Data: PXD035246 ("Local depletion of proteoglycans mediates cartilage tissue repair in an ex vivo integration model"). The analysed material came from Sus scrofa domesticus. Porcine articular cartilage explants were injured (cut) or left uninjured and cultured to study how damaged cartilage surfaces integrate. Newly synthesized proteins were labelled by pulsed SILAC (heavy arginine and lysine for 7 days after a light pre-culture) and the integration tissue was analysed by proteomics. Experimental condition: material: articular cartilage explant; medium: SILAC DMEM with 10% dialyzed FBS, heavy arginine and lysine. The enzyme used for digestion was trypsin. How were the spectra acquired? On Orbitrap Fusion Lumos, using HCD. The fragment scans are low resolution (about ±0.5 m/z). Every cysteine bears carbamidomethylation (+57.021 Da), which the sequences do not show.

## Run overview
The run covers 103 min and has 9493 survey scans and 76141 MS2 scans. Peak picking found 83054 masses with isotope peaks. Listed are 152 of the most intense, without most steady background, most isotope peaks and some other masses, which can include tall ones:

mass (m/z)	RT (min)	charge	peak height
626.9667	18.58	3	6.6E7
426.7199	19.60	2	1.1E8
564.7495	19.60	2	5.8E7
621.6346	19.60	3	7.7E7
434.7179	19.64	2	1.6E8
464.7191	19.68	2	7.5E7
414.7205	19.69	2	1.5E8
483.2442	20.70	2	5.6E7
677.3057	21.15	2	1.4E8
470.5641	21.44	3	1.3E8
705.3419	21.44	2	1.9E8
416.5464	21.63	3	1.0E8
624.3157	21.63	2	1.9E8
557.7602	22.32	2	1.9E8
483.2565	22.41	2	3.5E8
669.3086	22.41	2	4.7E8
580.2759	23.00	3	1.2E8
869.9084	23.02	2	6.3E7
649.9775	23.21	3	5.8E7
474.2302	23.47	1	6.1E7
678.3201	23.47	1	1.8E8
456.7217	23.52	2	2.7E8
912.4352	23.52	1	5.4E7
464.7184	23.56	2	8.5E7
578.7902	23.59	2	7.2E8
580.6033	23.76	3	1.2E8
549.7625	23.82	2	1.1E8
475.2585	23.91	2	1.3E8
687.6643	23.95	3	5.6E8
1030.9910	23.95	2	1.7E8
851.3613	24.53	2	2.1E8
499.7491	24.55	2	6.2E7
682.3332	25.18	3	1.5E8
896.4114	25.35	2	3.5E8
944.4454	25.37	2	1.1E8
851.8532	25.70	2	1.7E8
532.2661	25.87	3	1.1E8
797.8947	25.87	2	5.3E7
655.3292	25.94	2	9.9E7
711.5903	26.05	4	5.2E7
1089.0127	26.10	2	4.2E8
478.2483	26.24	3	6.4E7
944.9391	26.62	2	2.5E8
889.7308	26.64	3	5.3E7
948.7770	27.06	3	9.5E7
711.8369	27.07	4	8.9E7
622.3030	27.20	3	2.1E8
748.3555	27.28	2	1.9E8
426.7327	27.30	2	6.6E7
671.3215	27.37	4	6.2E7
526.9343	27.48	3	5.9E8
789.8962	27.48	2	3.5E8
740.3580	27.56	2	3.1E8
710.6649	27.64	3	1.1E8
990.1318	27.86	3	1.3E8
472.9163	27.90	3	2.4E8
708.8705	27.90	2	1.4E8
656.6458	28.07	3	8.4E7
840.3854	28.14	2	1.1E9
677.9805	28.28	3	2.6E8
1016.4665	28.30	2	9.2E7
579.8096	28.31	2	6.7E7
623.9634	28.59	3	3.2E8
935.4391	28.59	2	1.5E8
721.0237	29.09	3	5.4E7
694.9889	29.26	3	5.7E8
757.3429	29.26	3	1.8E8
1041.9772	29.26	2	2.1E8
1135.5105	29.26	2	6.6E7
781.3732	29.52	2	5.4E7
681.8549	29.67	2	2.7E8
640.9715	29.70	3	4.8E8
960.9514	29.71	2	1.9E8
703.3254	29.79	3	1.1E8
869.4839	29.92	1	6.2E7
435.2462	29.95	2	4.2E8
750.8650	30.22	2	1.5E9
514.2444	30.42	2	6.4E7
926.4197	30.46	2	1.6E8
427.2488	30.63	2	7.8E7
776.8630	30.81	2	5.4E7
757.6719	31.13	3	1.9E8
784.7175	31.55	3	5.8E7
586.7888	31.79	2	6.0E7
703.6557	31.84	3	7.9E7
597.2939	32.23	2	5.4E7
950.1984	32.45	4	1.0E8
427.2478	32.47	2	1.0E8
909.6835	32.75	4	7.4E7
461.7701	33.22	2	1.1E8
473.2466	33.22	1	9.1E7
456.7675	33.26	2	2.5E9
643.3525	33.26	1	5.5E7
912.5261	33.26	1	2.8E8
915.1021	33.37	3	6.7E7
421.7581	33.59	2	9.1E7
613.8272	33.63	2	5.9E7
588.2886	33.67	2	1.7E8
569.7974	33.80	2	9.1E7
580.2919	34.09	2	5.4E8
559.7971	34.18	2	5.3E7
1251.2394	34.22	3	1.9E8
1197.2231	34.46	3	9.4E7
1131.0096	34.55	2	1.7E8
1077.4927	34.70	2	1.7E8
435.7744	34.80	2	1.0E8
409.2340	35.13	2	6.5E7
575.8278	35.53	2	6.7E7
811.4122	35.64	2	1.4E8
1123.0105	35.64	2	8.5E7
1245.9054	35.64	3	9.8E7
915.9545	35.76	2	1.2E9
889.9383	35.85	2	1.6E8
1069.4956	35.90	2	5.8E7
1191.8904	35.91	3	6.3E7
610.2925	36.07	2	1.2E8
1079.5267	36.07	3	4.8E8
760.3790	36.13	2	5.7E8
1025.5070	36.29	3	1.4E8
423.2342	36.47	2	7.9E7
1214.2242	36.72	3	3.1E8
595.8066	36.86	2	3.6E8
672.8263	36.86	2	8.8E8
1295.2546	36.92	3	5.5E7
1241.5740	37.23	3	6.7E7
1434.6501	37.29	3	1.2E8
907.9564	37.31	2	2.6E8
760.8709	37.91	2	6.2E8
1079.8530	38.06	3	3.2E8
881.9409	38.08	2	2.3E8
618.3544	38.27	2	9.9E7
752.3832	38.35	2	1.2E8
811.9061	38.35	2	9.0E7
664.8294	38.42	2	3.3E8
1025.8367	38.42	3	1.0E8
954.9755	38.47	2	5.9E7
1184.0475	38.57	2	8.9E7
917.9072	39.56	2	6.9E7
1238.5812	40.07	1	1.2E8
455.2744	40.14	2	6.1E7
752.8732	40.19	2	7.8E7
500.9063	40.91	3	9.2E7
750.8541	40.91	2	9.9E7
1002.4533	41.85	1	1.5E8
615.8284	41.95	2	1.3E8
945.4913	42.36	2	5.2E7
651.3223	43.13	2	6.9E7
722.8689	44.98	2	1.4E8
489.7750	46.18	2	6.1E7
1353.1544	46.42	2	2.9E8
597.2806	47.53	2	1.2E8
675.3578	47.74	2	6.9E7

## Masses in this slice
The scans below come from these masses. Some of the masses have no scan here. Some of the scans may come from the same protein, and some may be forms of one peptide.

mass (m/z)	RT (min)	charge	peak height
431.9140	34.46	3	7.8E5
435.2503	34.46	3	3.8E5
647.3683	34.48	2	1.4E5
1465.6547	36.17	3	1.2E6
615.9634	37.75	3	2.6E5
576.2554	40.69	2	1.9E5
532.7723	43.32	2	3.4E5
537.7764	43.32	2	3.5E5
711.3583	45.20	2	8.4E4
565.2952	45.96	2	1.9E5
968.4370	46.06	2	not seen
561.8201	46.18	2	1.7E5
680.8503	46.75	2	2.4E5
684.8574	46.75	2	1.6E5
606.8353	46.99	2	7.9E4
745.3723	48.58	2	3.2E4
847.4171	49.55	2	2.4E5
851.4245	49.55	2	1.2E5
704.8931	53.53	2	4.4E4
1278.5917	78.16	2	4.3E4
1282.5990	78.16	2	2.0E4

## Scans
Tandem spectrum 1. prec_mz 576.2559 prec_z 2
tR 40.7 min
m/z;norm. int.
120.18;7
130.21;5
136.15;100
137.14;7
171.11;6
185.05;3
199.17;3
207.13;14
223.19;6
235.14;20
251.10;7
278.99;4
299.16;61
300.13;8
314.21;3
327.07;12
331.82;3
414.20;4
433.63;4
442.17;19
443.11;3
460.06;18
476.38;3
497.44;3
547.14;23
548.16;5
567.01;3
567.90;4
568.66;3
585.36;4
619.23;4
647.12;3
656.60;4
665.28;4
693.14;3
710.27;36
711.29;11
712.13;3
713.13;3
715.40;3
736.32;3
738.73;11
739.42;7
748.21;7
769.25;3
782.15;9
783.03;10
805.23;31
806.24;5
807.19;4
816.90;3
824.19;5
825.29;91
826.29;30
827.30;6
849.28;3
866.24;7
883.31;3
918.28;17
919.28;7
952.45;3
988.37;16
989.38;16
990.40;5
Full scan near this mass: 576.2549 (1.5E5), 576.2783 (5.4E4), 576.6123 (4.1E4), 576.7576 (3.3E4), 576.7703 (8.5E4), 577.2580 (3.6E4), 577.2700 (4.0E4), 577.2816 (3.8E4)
Candidates:
1) YYDYSGAFR(+10), high, 99%
Source protein: Melanotransferrin (MELTF, A0A8D1ED81)
Assigned peaks:
  825.29 y7
  299.16 a2
  710.27 y6
  826.29 y7 13C
  547.14 y5
  442.17 b3
  460.06 y4
  988.37 y8
  327.07 b2
  711.29 y6 13C
  548.16 y5 13C
  414.20 a3
  314.21 y2-H2O
  185.05 y1

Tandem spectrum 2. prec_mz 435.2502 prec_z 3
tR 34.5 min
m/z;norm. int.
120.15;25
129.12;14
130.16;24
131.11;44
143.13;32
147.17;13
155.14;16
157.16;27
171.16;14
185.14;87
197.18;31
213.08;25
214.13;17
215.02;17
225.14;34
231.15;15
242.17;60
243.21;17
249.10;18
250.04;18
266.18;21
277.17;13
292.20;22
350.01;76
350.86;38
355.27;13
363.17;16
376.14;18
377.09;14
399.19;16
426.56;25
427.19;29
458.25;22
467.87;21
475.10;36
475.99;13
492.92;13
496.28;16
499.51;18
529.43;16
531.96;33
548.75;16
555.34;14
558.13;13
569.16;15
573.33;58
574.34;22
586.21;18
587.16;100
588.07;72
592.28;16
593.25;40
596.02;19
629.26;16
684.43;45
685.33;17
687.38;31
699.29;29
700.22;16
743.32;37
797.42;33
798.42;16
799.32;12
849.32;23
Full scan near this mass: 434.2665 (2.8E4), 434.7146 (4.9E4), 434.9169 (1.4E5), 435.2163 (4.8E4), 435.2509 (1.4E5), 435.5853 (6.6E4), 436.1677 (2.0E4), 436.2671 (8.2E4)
Candidates:
1) IQAGHIDAVTLR(+10), high, 99%
Source protein: Melanotransferrin (MELTF, A0A8D1ED81)
Assigned peaks:
  185.14 y1
  242.17 b2
  684.43 y6
  531.96 y10 2+
  797.42 y7
  467.87 y8 2+
  596.02 y11 2+
  685.33 y6 13C
  496.28 y9 2+
  399.19 y3 or y7 2+
  798.42 y7 13C

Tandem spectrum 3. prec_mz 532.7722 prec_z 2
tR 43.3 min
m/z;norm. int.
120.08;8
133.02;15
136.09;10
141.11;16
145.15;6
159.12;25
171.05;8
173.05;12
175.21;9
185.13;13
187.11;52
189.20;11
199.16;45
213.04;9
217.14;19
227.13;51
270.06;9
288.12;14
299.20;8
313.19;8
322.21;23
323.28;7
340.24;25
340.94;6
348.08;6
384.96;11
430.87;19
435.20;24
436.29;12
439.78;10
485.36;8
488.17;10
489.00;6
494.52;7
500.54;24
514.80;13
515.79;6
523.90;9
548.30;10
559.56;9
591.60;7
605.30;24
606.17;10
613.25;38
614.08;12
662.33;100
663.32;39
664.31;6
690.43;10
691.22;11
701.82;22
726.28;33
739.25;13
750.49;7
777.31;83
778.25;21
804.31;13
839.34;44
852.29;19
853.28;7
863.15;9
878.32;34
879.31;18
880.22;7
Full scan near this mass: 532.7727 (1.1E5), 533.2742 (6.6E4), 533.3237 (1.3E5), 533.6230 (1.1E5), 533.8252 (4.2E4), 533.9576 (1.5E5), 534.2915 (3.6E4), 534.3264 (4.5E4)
Candidates:
1) ADTDGGLIFR, high, 99%
Source protein: Melanotransferrin (MELTF, A0A8D1ED81)
Assigned peaks:
  662.33 y6
  777.31 y7
  187.11 b2
  663.32 y6 13C
  878.32 y8
  159.12 a2
  435.20 y3
  605.30 y5
  322.21 y2
  778.25 y7 13C
  879.31 y8 13C
  288.12 b3
  384.96 b4-H2O
  439.78 y8 2+
  548.30 y4
  606.17 y5 13C
  175.21 y1
  270.06 b3-H2O
  523.90 prec-H2O 2+
  120.08 imm(F)

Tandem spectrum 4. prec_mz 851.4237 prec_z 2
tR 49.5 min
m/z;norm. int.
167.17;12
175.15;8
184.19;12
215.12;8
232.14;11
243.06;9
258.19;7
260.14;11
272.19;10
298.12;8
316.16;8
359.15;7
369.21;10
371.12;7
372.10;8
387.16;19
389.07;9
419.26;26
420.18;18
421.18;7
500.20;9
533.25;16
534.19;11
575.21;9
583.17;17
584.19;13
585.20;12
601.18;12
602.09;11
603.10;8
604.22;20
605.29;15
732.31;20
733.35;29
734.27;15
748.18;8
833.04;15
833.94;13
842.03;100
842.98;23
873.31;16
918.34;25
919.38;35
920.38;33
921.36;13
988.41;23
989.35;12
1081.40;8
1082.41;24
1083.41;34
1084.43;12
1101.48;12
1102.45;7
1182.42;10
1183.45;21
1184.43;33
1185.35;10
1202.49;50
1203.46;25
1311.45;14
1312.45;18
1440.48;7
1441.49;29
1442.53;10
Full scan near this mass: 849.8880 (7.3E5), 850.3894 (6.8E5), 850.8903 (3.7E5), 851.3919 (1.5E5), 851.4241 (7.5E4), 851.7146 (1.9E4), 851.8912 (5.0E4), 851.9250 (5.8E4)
Candidates:
1) EADAITLDGGAIYEAGK(+8), fairly high, 90%
Source protein: Melanotransferrin (MELTF, A0A8D1ED81)
Assigned peaks:
  842.03 prec-H2O 2+
  1202.49 y12
  1203.46 y12 13C
  988.41 y10
  387.16 b4
  583.17 b6-H2O
  873.31 y9
  1101.48 y11
  601.18 b6
  989.35 y10 13C
  369.21 b4-H2O
  500.20 b5
  575.21 y5
  298.12 b3-H2O
  316.16 b3
  1102.45 y11 13C
  359.15 a4

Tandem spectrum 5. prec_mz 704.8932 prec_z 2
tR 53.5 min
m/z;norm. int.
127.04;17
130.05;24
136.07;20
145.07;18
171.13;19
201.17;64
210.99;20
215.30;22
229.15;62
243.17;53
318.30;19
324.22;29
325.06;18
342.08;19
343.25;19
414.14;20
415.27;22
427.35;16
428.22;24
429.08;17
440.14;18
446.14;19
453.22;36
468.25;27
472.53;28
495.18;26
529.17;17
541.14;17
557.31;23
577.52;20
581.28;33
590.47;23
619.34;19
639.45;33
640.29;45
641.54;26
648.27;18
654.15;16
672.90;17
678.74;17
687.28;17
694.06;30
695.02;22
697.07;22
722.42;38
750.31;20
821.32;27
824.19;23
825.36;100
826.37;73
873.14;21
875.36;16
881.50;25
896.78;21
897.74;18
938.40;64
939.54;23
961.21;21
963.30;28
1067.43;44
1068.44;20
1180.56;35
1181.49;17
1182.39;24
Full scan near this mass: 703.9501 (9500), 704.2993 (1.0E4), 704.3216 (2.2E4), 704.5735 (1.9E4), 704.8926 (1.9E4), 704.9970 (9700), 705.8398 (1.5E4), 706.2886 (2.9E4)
Candidates:
1) EVLELGQVLDTGK(+8), high, 99%
Source protein: Canopy FGF signaling regulator 4 (CNPY4, A0A0B8RT24)
Assigned peaks:
  825.36 y8
  201.17 a2
  938.40 y9
  229.15 b2
  640.29 y6
  1067.43 y10
  453.22 b4-H2O
  1180.56 y11
  324.22 b3-H2O
  428.22 y4
  939.54 y9 13C
  750.31 y7-H2O
  210.99 b2-H2O
  1068.44 y10 13C
  342.08 b3
  541.14 y5
  1181.49 y11 13C

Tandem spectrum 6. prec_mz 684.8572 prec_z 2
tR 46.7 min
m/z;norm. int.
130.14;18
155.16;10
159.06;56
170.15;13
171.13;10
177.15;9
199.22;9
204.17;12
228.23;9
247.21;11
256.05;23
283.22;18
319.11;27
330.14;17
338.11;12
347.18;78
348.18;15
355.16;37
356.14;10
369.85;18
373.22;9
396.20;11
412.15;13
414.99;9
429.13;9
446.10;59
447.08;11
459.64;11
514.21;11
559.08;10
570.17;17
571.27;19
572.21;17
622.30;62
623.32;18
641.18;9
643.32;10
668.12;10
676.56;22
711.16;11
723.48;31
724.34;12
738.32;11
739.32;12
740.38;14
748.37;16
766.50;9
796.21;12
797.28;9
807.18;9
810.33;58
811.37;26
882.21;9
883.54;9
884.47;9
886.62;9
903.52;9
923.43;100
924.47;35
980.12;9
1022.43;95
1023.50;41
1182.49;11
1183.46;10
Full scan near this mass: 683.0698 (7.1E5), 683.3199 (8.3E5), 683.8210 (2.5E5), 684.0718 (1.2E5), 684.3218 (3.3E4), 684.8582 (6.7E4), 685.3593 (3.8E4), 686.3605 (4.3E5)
Candidates:
1) WCVLSTPEIQK(+8), high, 99%
Source protein: Melanotransferrin (MELTF, A0A8D1ED81)
Assigned peaks:
  923.43 y8
  1022.43 y9
  347.18 b2
  622.30 y5
  446.10 b3
  810.33 y7
  1023.50 y9 13C
  924.47 y8 13C
  723.48 y6
  319.11 a2
  811.37 y7 13C
  623.32 y5 13C
  283.22 y2
  724.34 y6 13C
  396.20 y3
  1182.49 y10
  447.08 b3 13C
  155.16 y1
  559.08 b4

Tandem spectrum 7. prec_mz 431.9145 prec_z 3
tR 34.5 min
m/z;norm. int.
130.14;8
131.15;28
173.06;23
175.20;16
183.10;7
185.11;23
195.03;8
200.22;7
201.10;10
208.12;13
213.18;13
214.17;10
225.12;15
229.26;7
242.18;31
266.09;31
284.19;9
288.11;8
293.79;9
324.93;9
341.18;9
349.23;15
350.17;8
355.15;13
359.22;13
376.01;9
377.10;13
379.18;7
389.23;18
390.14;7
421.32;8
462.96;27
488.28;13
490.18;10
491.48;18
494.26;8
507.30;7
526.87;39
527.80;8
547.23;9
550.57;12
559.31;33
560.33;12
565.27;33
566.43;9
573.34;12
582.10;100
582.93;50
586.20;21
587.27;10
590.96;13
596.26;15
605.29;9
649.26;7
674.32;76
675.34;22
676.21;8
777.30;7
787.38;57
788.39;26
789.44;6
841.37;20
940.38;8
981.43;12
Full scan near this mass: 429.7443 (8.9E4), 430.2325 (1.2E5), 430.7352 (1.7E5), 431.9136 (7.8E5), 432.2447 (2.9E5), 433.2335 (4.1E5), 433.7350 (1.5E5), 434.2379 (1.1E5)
Relative to scan 2, this peptide measures about 10.01 Da lighter. The peaks in common include scan 2's b2. Shifted by that mass, divided by the ion's charge: that scan's y1 to 175.20, y6 to 674.32, y7 to 787.38, y8 2+ to 462.96, y9 2+ to 491.48.
Candidates:
1) IQAGHIDAVTLR, high, 99%
Source protein: Melanotransferrin (MELTF, A0A8D1ED81)
Assigned peaks:
  674.32 y6
  787.38 y7
  526.87 y10 2+
  559.31 y5
  242.18 b2
  462.96 y8 2+
  675.34 y6 13C
  389.23 y3
  491.48 y9 2+
  175.20 y1
  225.12 b2-NH3
  590.96 y11 2+
  488.28 y4
  359.22 b7-H2O 2+
  981.43 y9
  490.18 b5-NH3
  195.03 y3 2+
  288.11 y2
  507.30 b5

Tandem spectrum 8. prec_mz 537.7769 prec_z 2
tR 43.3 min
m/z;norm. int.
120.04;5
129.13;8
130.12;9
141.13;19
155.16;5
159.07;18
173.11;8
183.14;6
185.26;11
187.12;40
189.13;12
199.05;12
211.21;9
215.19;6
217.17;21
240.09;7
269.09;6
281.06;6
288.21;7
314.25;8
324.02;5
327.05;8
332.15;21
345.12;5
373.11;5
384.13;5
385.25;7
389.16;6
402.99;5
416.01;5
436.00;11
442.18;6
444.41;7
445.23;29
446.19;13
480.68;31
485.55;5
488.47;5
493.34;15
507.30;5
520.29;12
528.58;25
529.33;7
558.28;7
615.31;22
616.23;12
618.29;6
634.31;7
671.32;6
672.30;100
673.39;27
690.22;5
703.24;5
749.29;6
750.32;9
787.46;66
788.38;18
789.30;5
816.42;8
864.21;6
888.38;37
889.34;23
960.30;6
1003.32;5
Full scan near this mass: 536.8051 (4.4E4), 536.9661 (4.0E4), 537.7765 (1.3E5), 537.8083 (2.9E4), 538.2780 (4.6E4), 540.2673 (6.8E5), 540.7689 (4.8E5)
Against scan 3, the neutral mass is about 10.01 Da heavier. Recurring here: that scan's b2 and b3. Shifted by that mass: that scan's y1 to 185.26, y2 to 332.15, y3 to 445.23, y4 to 558.28, y5 to 615.31.
Candidates:
1) ADTDGGLIFR(+10), high, 99%
Source protein: Melanotransferrin (MELTF, A0A8D1ED81)
Assigned peaks:
  672.30 y6
  787.46 y7
  187.12 b2
  888.38 y8
  445.23 y3
  673.39 y6 13C
  528.58 prec-H2O 2+
  889.34 y8 13C
  615.31 y5
  332.15 y2
  159.07 a2
  788.38 y7 13C
  493.34 y9-H2O 2+
  185.26 y1
  314.25 y2-H2O
  558.28 y4
  288.21 b3
  442.18 b5-H2O
  402.99 b4
  120.04 imm(F)
  1003.32 y9

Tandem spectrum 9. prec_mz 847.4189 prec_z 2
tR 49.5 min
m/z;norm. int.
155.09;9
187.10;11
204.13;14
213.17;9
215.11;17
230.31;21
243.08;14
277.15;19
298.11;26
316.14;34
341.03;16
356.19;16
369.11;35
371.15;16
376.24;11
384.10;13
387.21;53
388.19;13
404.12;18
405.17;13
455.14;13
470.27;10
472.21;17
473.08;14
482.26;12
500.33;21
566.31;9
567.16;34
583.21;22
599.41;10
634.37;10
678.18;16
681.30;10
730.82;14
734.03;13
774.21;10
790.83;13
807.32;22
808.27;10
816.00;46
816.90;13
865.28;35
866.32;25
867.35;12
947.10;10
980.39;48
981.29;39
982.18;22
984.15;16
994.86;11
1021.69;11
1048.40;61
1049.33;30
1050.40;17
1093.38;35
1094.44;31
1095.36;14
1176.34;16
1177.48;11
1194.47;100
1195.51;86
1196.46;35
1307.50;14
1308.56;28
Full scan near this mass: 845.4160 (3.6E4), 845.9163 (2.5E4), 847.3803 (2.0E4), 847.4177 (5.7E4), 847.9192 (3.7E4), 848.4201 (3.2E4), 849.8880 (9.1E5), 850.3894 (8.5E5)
Against scan 4, this peptide measures about 8.01 Da lighter. The peaks in common include that scan's b3, b4 and b5. Shifted by that mass: scan 4's y5 to 567.16, y9 to 865.28, y10 to 980.39, y11 to 1093.38, y12 to 1194.47.
Candidates:
1) EADAITLDGGAIYEAGK, high, 99%
Source protein: Melanotransferrin (MELTF, A0A8D1ED81)
Assigned peaks:
  1194.47 y12
  1195.51 y12 13C
  387.21 b4
  980.39 y10
  1093.38 y11
  369.11 b4-H2O
  865.28 y9
  567.16 y5
  316.14 b3
  1094.44 y11 13C
  298.11 b3-H2O
  583.21 b6-H2O
  500.33 b5
  404.12 y4
  472.21 a5
  1307.50 y13
  204.13 y2
  388.19 b4 13C
  187.10 y2-NH3

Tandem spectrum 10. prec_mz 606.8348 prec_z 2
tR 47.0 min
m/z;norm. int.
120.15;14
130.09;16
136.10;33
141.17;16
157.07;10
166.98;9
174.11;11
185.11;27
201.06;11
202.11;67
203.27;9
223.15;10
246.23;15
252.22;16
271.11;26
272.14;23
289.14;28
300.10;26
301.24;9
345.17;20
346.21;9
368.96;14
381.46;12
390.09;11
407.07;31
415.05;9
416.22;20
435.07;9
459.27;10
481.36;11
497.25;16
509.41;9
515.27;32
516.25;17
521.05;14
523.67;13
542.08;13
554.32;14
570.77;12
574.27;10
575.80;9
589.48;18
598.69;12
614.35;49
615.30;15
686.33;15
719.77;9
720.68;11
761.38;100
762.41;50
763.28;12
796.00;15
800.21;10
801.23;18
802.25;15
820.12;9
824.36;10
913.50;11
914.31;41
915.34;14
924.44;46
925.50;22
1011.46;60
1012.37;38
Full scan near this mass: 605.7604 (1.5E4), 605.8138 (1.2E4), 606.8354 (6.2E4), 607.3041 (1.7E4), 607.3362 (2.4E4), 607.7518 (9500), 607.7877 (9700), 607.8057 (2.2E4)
Candidates:
1) SNSYFVVAVVK, high, 99%
Source protein: Melanotransferrin (MELTF, A0A8D1ED81)
Assigned peaks:
  761.38 y7
  202.11 b2
  1011.46 y9
  762.41 y7 13C
  614.35 y6
  924.44 y8
  1012.37 y9 13C
  136.10 imm(Y)
  515.27 y5
  289.14 b3
  271.11 b3-H2O
  925.50 y8 13C
  345.17 y3
  416.22 y4
  615.30 y6 13C
  246.23 y2
  120.15 imm(F)
  174.11 a2
  435.07 b4-NH3

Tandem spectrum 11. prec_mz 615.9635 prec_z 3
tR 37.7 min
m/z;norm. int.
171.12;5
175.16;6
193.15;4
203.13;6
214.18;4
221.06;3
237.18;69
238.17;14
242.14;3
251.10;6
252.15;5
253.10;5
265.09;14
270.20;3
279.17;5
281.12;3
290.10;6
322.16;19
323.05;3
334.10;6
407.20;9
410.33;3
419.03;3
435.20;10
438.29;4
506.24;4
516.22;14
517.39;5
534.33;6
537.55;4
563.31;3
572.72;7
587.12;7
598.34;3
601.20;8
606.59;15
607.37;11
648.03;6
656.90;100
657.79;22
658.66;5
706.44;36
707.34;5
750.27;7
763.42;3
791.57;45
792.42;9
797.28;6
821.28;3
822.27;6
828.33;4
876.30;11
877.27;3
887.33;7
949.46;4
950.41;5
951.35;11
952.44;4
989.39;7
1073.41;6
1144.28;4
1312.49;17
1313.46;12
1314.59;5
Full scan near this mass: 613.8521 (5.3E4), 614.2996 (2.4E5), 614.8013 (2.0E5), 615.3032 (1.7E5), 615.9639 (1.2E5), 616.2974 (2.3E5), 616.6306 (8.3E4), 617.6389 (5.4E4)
Candidates:
1) TYGLVPAAGEHYAPEDR, high, 99%
Source protein: Melanotransferrin (MELTF, A0A8D1ED81)
Assigned peaks:
  656.90 y12 2+
  237.18 a2
  791.57 y15 2+
  706.44 y13 2+
  322.16 b3
  1312.49 y12
  516.22 y4
  265.09 b2
  1313.46 y12 13C
  435.20 b4
  407.20 a4 or b9-H2O 2+
  572.72 y10 2+
  750.27 y6
  587.12 y5
  887.33 y7
  534.33 b5
  175.16 y1
  1073.41 y9
  290.10 y2
  517.39 y4 13C
  506.24 a5
  419.03 y3

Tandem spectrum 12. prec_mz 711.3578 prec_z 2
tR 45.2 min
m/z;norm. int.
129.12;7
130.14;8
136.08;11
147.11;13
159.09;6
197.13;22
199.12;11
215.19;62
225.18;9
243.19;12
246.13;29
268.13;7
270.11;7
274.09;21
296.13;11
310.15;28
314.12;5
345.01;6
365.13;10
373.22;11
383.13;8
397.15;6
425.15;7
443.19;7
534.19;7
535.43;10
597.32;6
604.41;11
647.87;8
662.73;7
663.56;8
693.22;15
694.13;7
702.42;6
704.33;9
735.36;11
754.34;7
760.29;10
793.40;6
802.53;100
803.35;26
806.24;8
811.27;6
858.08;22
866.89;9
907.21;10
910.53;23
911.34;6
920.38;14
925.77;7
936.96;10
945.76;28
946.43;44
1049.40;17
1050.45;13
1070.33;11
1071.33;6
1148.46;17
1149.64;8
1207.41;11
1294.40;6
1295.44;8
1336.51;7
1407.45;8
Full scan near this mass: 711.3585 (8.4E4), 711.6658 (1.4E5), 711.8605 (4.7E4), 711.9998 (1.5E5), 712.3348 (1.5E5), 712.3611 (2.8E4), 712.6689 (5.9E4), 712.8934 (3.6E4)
Candidates:
1) CLVENAGDVAFVK, fairly high, 90%
Source protein: Melanotransferrin (MELTF, A0A8D1ED81)
Assigned peaks:
  246.13 y2 or a2
  274.09 b2
  1148.46 y11
  1049.40 y10
  920.38 y9
  147.11 y1
  1050.45 y10 13C
  373.22 b3
  735.36 y7
  806.24 y8
  1149.64 y11 13C
  130.14 y1-NH3
  129.12 y1-H2O
  345.01 a3
  702.42 prec-H2O 2+

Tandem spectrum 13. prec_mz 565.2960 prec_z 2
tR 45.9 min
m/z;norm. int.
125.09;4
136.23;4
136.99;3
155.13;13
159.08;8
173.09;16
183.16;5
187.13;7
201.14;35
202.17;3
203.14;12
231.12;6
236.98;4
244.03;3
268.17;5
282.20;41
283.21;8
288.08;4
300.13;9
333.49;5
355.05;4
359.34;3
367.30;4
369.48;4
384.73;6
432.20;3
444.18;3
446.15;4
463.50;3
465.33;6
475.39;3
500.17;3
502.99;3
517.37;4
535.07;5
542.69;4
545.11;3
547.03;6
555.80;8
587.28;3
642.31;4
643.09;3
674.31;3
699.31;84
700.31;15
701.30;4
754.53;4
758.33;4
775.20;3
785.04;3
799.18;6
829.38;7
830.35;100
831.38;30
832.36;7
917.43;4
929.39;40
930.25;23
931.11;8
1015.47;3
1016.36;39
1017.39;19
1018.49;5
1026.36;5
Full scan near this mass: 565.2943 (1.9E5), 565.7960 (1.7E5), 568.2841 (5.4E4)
Candidates:
1) LSVMGCDVLK(+8), high, 99%
Source protein: Melanotransferrin (MELTF, A0A8D1ED81)
Assigned peaks:
  830.35 y7
  699.31 y6
  282.20 b3-H2O
  929.39 y8
  1016.36 y9
  201.14 b2
  831.38 y7 13C
  930.25 y8 13C
  1017.39 y9 13C
  173.09 a2
  700.31 y6 13C
  155.13 y1
  300.13 b3
  268.17 y2
  183.16 b2-H2O
  367.30 y3
  642.31 y5

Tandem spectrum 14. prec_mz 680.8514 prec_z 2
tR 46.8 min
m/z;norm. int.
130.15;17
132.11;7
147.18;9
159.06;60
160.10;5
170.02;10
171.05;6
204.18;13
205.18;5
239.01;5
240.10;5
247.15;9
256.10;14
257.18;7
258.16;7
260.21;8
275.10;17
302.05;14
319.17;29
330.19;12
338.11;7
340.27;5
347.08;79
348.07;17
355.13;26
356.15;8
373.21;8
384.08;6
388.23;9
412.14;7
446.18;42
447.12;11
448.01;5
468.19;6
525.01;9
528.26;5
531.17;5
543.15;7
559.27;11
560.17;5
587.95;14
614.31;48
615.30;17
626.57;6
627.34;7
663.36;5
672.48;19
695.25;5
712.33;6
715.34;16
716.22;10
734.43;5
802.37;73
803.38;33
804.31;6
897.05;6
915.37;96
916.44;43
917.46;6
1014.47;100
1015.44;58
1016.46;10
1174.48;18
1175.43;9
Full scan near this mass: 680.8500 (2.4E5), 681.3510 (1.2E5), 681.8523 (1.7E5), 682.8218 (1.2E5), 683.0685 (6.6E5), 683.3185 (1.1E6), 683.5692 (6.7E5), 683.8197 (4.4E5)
Against scan 6, the neutral mass is about 8.01 Da lighter. Shared peaks include scan 6's b2, b3 and b4. Moved by the same mass: that scan's y1 to 147.18, y2 to 275.10, y3 to 388.23, y5 to 614.31, y6 to 715.34.
Candidates:
1) WCVLSTPEIQK, high, 99%
Source protein: Melanotransferrin (MELTF, A0A8D1ED81)
Assigned peaks:
  1014.47 y9
  915.37 y8
  347.08 b2
  802.37 y7
  1015.44 y9 13C
  614.31 y5
  916.44 y8 13C
  446.18 b3
  803.38 y7 13C
  319.17 a2
  1174.48 y10
  615.30 y5 13C
  275.10 y2
  715.34 y6
  587.95 y10 2+
  447.12 b3 13C
  559.27 b4
  147.18 y1
  388.23 y3
  1175.43 y10 13C
  258.16 y2-NH3
  531.17 a4
  560.17 b4 13C

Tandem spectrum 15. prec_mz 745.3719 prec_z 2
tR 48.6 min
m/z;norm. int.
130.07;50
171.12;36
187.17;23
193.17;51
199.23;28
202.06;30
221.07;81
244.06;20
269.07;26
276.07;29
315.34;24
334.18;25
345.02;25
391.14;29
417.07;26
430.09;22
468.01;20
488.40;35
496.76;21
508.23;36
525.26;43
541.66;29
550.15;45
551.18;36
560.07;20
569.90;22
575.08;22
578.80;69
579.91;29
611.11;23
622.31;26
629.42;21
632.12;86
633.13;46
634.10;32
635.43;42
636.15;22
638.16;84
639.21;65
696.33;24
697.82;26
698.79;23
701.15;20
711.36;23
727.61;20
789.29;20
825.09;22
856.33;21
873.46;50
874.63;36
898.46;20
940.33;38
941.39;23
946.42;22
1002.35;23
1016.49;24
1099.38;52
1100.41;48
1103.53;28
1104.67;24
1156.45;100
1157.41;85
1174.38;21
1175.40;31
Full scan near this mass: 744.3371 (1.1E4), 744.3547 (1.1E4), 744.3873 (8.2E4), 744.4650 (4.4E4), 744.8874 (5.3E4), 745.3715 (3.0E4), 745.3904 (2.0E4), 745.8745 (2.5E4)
Candidates:
1) GYLGPEQLPDCLK, high, 99%
Source protein: Malate dehydrogenase, mitochondrial (MDH2, P00346)
Assigned peaks:
  1156.45 y10
  632.12 y5
  1157.41 y10 13C
  221.07 b2
  578.80 y10 2+
  1099.38 y9
  193.17 a2
  873.46 y7
  633.13 y5 13C
  550.15 y9 2+
  635.43 y11 2+
  874.63 y7 13C
  488.40 b5
  391.14 b4
  334.18 b3
  1002.35 y8
  856.33 y7-NH3

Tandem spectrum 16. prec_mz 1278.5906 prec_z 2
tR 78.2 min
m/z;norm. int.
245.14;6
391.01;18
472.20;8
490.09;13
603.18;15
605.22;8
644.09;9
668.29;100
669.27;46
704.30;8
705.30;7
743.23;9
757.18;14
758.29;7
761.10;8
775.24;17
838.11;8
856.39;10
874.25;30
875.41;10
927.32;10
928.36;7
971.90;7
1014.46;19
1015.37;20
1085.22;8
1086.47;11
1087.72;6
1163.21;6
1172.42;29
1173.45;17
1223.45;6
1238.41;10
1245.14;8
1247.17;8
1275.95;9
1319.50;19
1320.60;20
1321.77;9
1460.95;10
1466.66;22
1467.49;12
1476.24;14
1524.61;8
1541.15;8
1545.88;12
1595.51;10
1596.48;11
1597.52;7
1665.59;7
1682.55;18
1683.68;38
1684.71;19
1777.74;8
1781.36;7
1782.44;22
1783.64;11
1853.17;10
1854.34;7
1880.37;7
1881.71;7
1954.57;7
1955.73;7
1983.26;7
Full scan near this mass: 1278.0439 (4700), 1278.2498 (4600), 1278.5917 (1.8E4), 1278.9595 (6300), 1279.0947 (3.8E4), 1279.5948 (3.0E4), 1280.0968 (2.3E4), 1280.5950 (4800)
Candidates:
1) DCDVLTAVSEFFSASCVPVNNPK, high, 99%
Source protein: Melanotransferrin (MELTF, A0A8D1ED81)
Assigned peaks:
  668.29 y6
  669.27 y6 13C
  874.25 b8
  1172.42 y11
  1466.66 y13
  1014.46 y9
  1319.50 y12
  391.01 b3
  1173.45 y11 13C
  775.24 b7
  603.18 b5
  757.18 b7-H2O
  490.09 b4
  1467.49 y13 13C
  856.39 b8-H2O
  927.32 y8
  875.41 b8 13C
  472.20 y4
  704.30 b6
  1524.61 b14-H2O
  758.29 b7-H2O 13C
  1665.59 y15-NH3
  928.36 y8 13C

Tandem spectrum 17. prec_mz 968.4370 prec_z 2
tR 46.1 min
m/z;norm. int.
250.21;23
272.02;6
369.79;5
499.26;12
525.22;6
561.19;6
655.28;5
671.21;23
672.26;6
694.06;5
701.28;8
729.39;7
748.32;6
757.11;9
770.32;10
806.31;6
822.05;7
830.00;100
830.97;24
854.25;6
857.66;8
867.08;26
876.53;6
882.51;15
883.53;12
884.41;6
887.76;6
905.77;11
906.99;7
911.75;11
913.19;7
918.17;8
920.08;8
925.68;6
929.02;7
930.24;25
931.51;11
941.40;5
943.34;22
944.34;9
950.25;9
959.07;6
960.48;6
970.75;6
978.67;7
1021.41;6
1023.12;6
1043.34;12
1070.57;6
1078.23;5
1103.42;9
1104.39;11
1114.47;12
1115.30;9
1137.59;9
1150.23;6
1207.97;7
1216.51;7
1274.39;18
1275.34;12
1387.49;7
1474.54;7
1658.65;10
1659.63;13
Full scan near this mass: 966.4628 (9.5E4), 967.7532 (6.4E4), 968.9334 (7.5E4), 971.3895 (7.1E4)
Candidates:
1) NYPSSLCALCVGDEQGR(+10), high, 99%
Source protein: Melanotransferrin (MELTF, A0A8D1ED81)
Assigned peaks:
  830.00 y15 2+
  930.24 y8
  671.21 y6
  1274.39 y11
  1114.47 y10
  1275.34 y11 13C
  499.26 y4
  1043.34 y9
  911.75 y16 2+
  1658.65 y15
  770.32 y7
  1115.30 y10 13C
  1474.54 y13
  1387.49 y12
  913.19 y8-NH3
  672.26 y6 13C

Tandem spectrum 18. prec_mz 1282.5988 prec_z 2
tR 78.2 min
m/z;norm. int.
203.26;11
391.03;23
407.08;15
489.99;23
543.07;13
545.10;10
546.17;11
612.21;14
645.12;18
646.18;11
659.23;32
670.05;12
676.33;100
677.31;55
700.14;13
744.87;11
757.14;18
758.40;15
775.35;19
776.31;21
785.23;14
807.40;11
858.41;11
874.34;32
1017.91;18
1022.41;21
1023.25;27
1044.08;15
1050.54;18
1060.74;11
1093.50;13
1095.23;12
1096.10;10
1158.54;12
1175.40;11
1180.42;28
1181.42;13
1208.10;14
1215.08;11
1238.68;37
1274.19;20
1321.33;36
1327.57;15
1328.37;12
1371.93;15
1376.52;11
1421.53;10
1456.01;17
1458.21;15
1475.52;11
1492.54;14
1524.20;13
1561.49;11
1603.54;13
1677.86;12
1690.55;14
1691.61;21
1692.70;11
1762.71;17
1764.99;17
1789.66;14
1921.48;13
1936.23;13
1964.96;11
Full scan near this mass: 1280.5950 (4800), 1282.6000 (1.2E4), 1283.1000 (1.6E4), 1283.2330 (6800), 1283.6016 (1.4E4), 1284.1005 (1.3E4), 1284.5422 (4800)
Relative to scan 16, the neutral mass is about 8.02 Da heavier. Shared peaks include scan 16's b3, b4 and b8. Shifted by that mass: scan 16's y6 to 676.33, y9 to 1022.41, y11 to 1180.42, y12 to 1327.57.
Candidates:
1) DCDVLTAVSEFFSASCVPVNNPK(+8), high, 99%
Source protein: Melanotransferrin (MELTF, A0A8D1ED81)
Assigned peaks:
  676.33 y6
  677.31 y6 13C
  874.34 b8
  659.23 y6-NH3
  1180.42 y11
  489.99 b4
  391.03 b3
  1022.41 y9
  775.35 y7 or b7
  758.40 y7-NH3
  1327.57 y12
  1789.66 b16
  1093.50 y10
  1181.42 y11 13C
  1328.37 y12 13C

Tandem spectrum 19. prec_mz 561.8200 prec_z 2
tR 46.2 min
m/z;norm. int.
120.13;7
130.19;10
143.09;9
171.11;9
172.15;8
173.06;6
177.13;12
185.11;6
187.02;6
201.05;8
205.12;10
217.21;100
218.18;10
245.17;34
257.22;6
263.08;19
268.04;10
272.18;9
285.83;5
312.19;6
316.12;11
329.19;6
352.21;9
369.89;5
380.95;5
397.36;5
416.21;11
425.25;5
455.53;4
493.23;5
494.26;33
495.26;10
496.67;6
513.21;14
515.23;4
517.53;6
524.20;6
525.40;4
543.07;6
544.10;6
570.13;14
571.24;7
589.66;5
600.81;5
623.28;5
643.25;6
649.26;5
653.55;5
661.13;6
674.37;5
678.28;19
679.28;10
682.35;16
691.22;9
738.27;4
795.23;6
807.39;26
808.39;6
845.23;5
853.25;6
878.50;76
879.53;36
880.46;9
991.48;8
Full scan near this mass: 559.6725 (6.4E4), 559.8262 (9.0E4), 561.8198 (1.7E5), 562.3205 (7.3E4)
Candidates:
1) MIAEAIPELK(+8), high, 99%
Source protein: Malate dehydrogenase, mitochondrial (MDH2, P00346)
Assigned peaks:
  217.21 a2
  878.50 y8
  879.53 y8 13C
  245.17 b2
  494.26 y4
  807.39 y7
  678.28 y6
  316.12 b3
  679.28 y6 13C
  268.04 y2
  495.26 y4 13C
  991.48 y9
  808.39 y7 13C
  397.36 y3

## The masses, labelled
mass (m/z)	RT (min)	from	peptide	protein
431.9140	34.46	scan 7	IQAGHIDAVTLR	MELTF
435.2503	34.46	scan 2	IQAGHIDAVTLR(+10)	MELTF
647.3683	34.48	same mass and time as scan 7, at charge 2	IQAGHIDAVTLR	MELTF
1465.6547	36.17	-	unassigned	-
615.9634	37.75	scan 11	TYGLVPAAGEHYAPEDR	MELTF
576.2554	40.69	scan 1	YYDYSGAFR(+10)	MELTF
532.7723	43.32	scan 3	ADTDGGLIFR	MELTF
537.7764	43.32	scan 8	ADTDGGLIFR(+10)	MELTF
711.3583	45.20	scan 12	CLVENAGDVAFVK	MELTF
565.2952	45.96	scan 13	LSVMGCDVLK(+8)	MELTF
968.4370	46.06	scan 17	NYPSSLCALCVGDEQGR(+10)	MELTF
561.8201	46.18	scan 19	MIAEAIPELK(+8)	MDH2
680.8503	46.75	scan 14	WCVLSTPEIQK	MELTF
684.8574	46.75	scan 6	WCVLSTPEIQK(+8)	MELTF
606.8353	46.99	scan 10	SNSYFVVAVVK	MELTF
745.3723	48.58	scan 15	GYLGPEQLPDCLK	MDH2
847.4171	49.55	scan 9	EADAITLDGGAIYEAGK	MELTF
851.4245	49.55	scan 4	EADAITLDGGAIYEAGK(+8)	MELTF
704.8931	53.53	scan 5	EVLELGQVLDTGK(+8)	CNPY4
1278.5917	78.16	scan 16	DCDVLTAVSEFFSASCVPVNNPK	MELTF
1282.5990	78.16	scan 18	DCDVLTAVSEFFSASCVPVNNPK(+8)	MELTF

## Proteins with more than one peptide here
- Scans 1, 2, 3, 4, 6, 7, 8, 9, 10, 11, 12, 13, 14, 16, 17 and 18: 11 peptides of Melanotransferrin (MELTF, A0A8D1ED81). These scans cover residues 71-87, 153-162, 207-215, 285-294, 368-378, 410-421, 431-458, 503-542 and 562-574 of its 737 residues.
- Scans 15 and 19: 2 peptides of Malate dehydrogenase, mitochondrial (MDH2, P00346). These scans cover residues 79-91 and 315-324 of its 338 residues.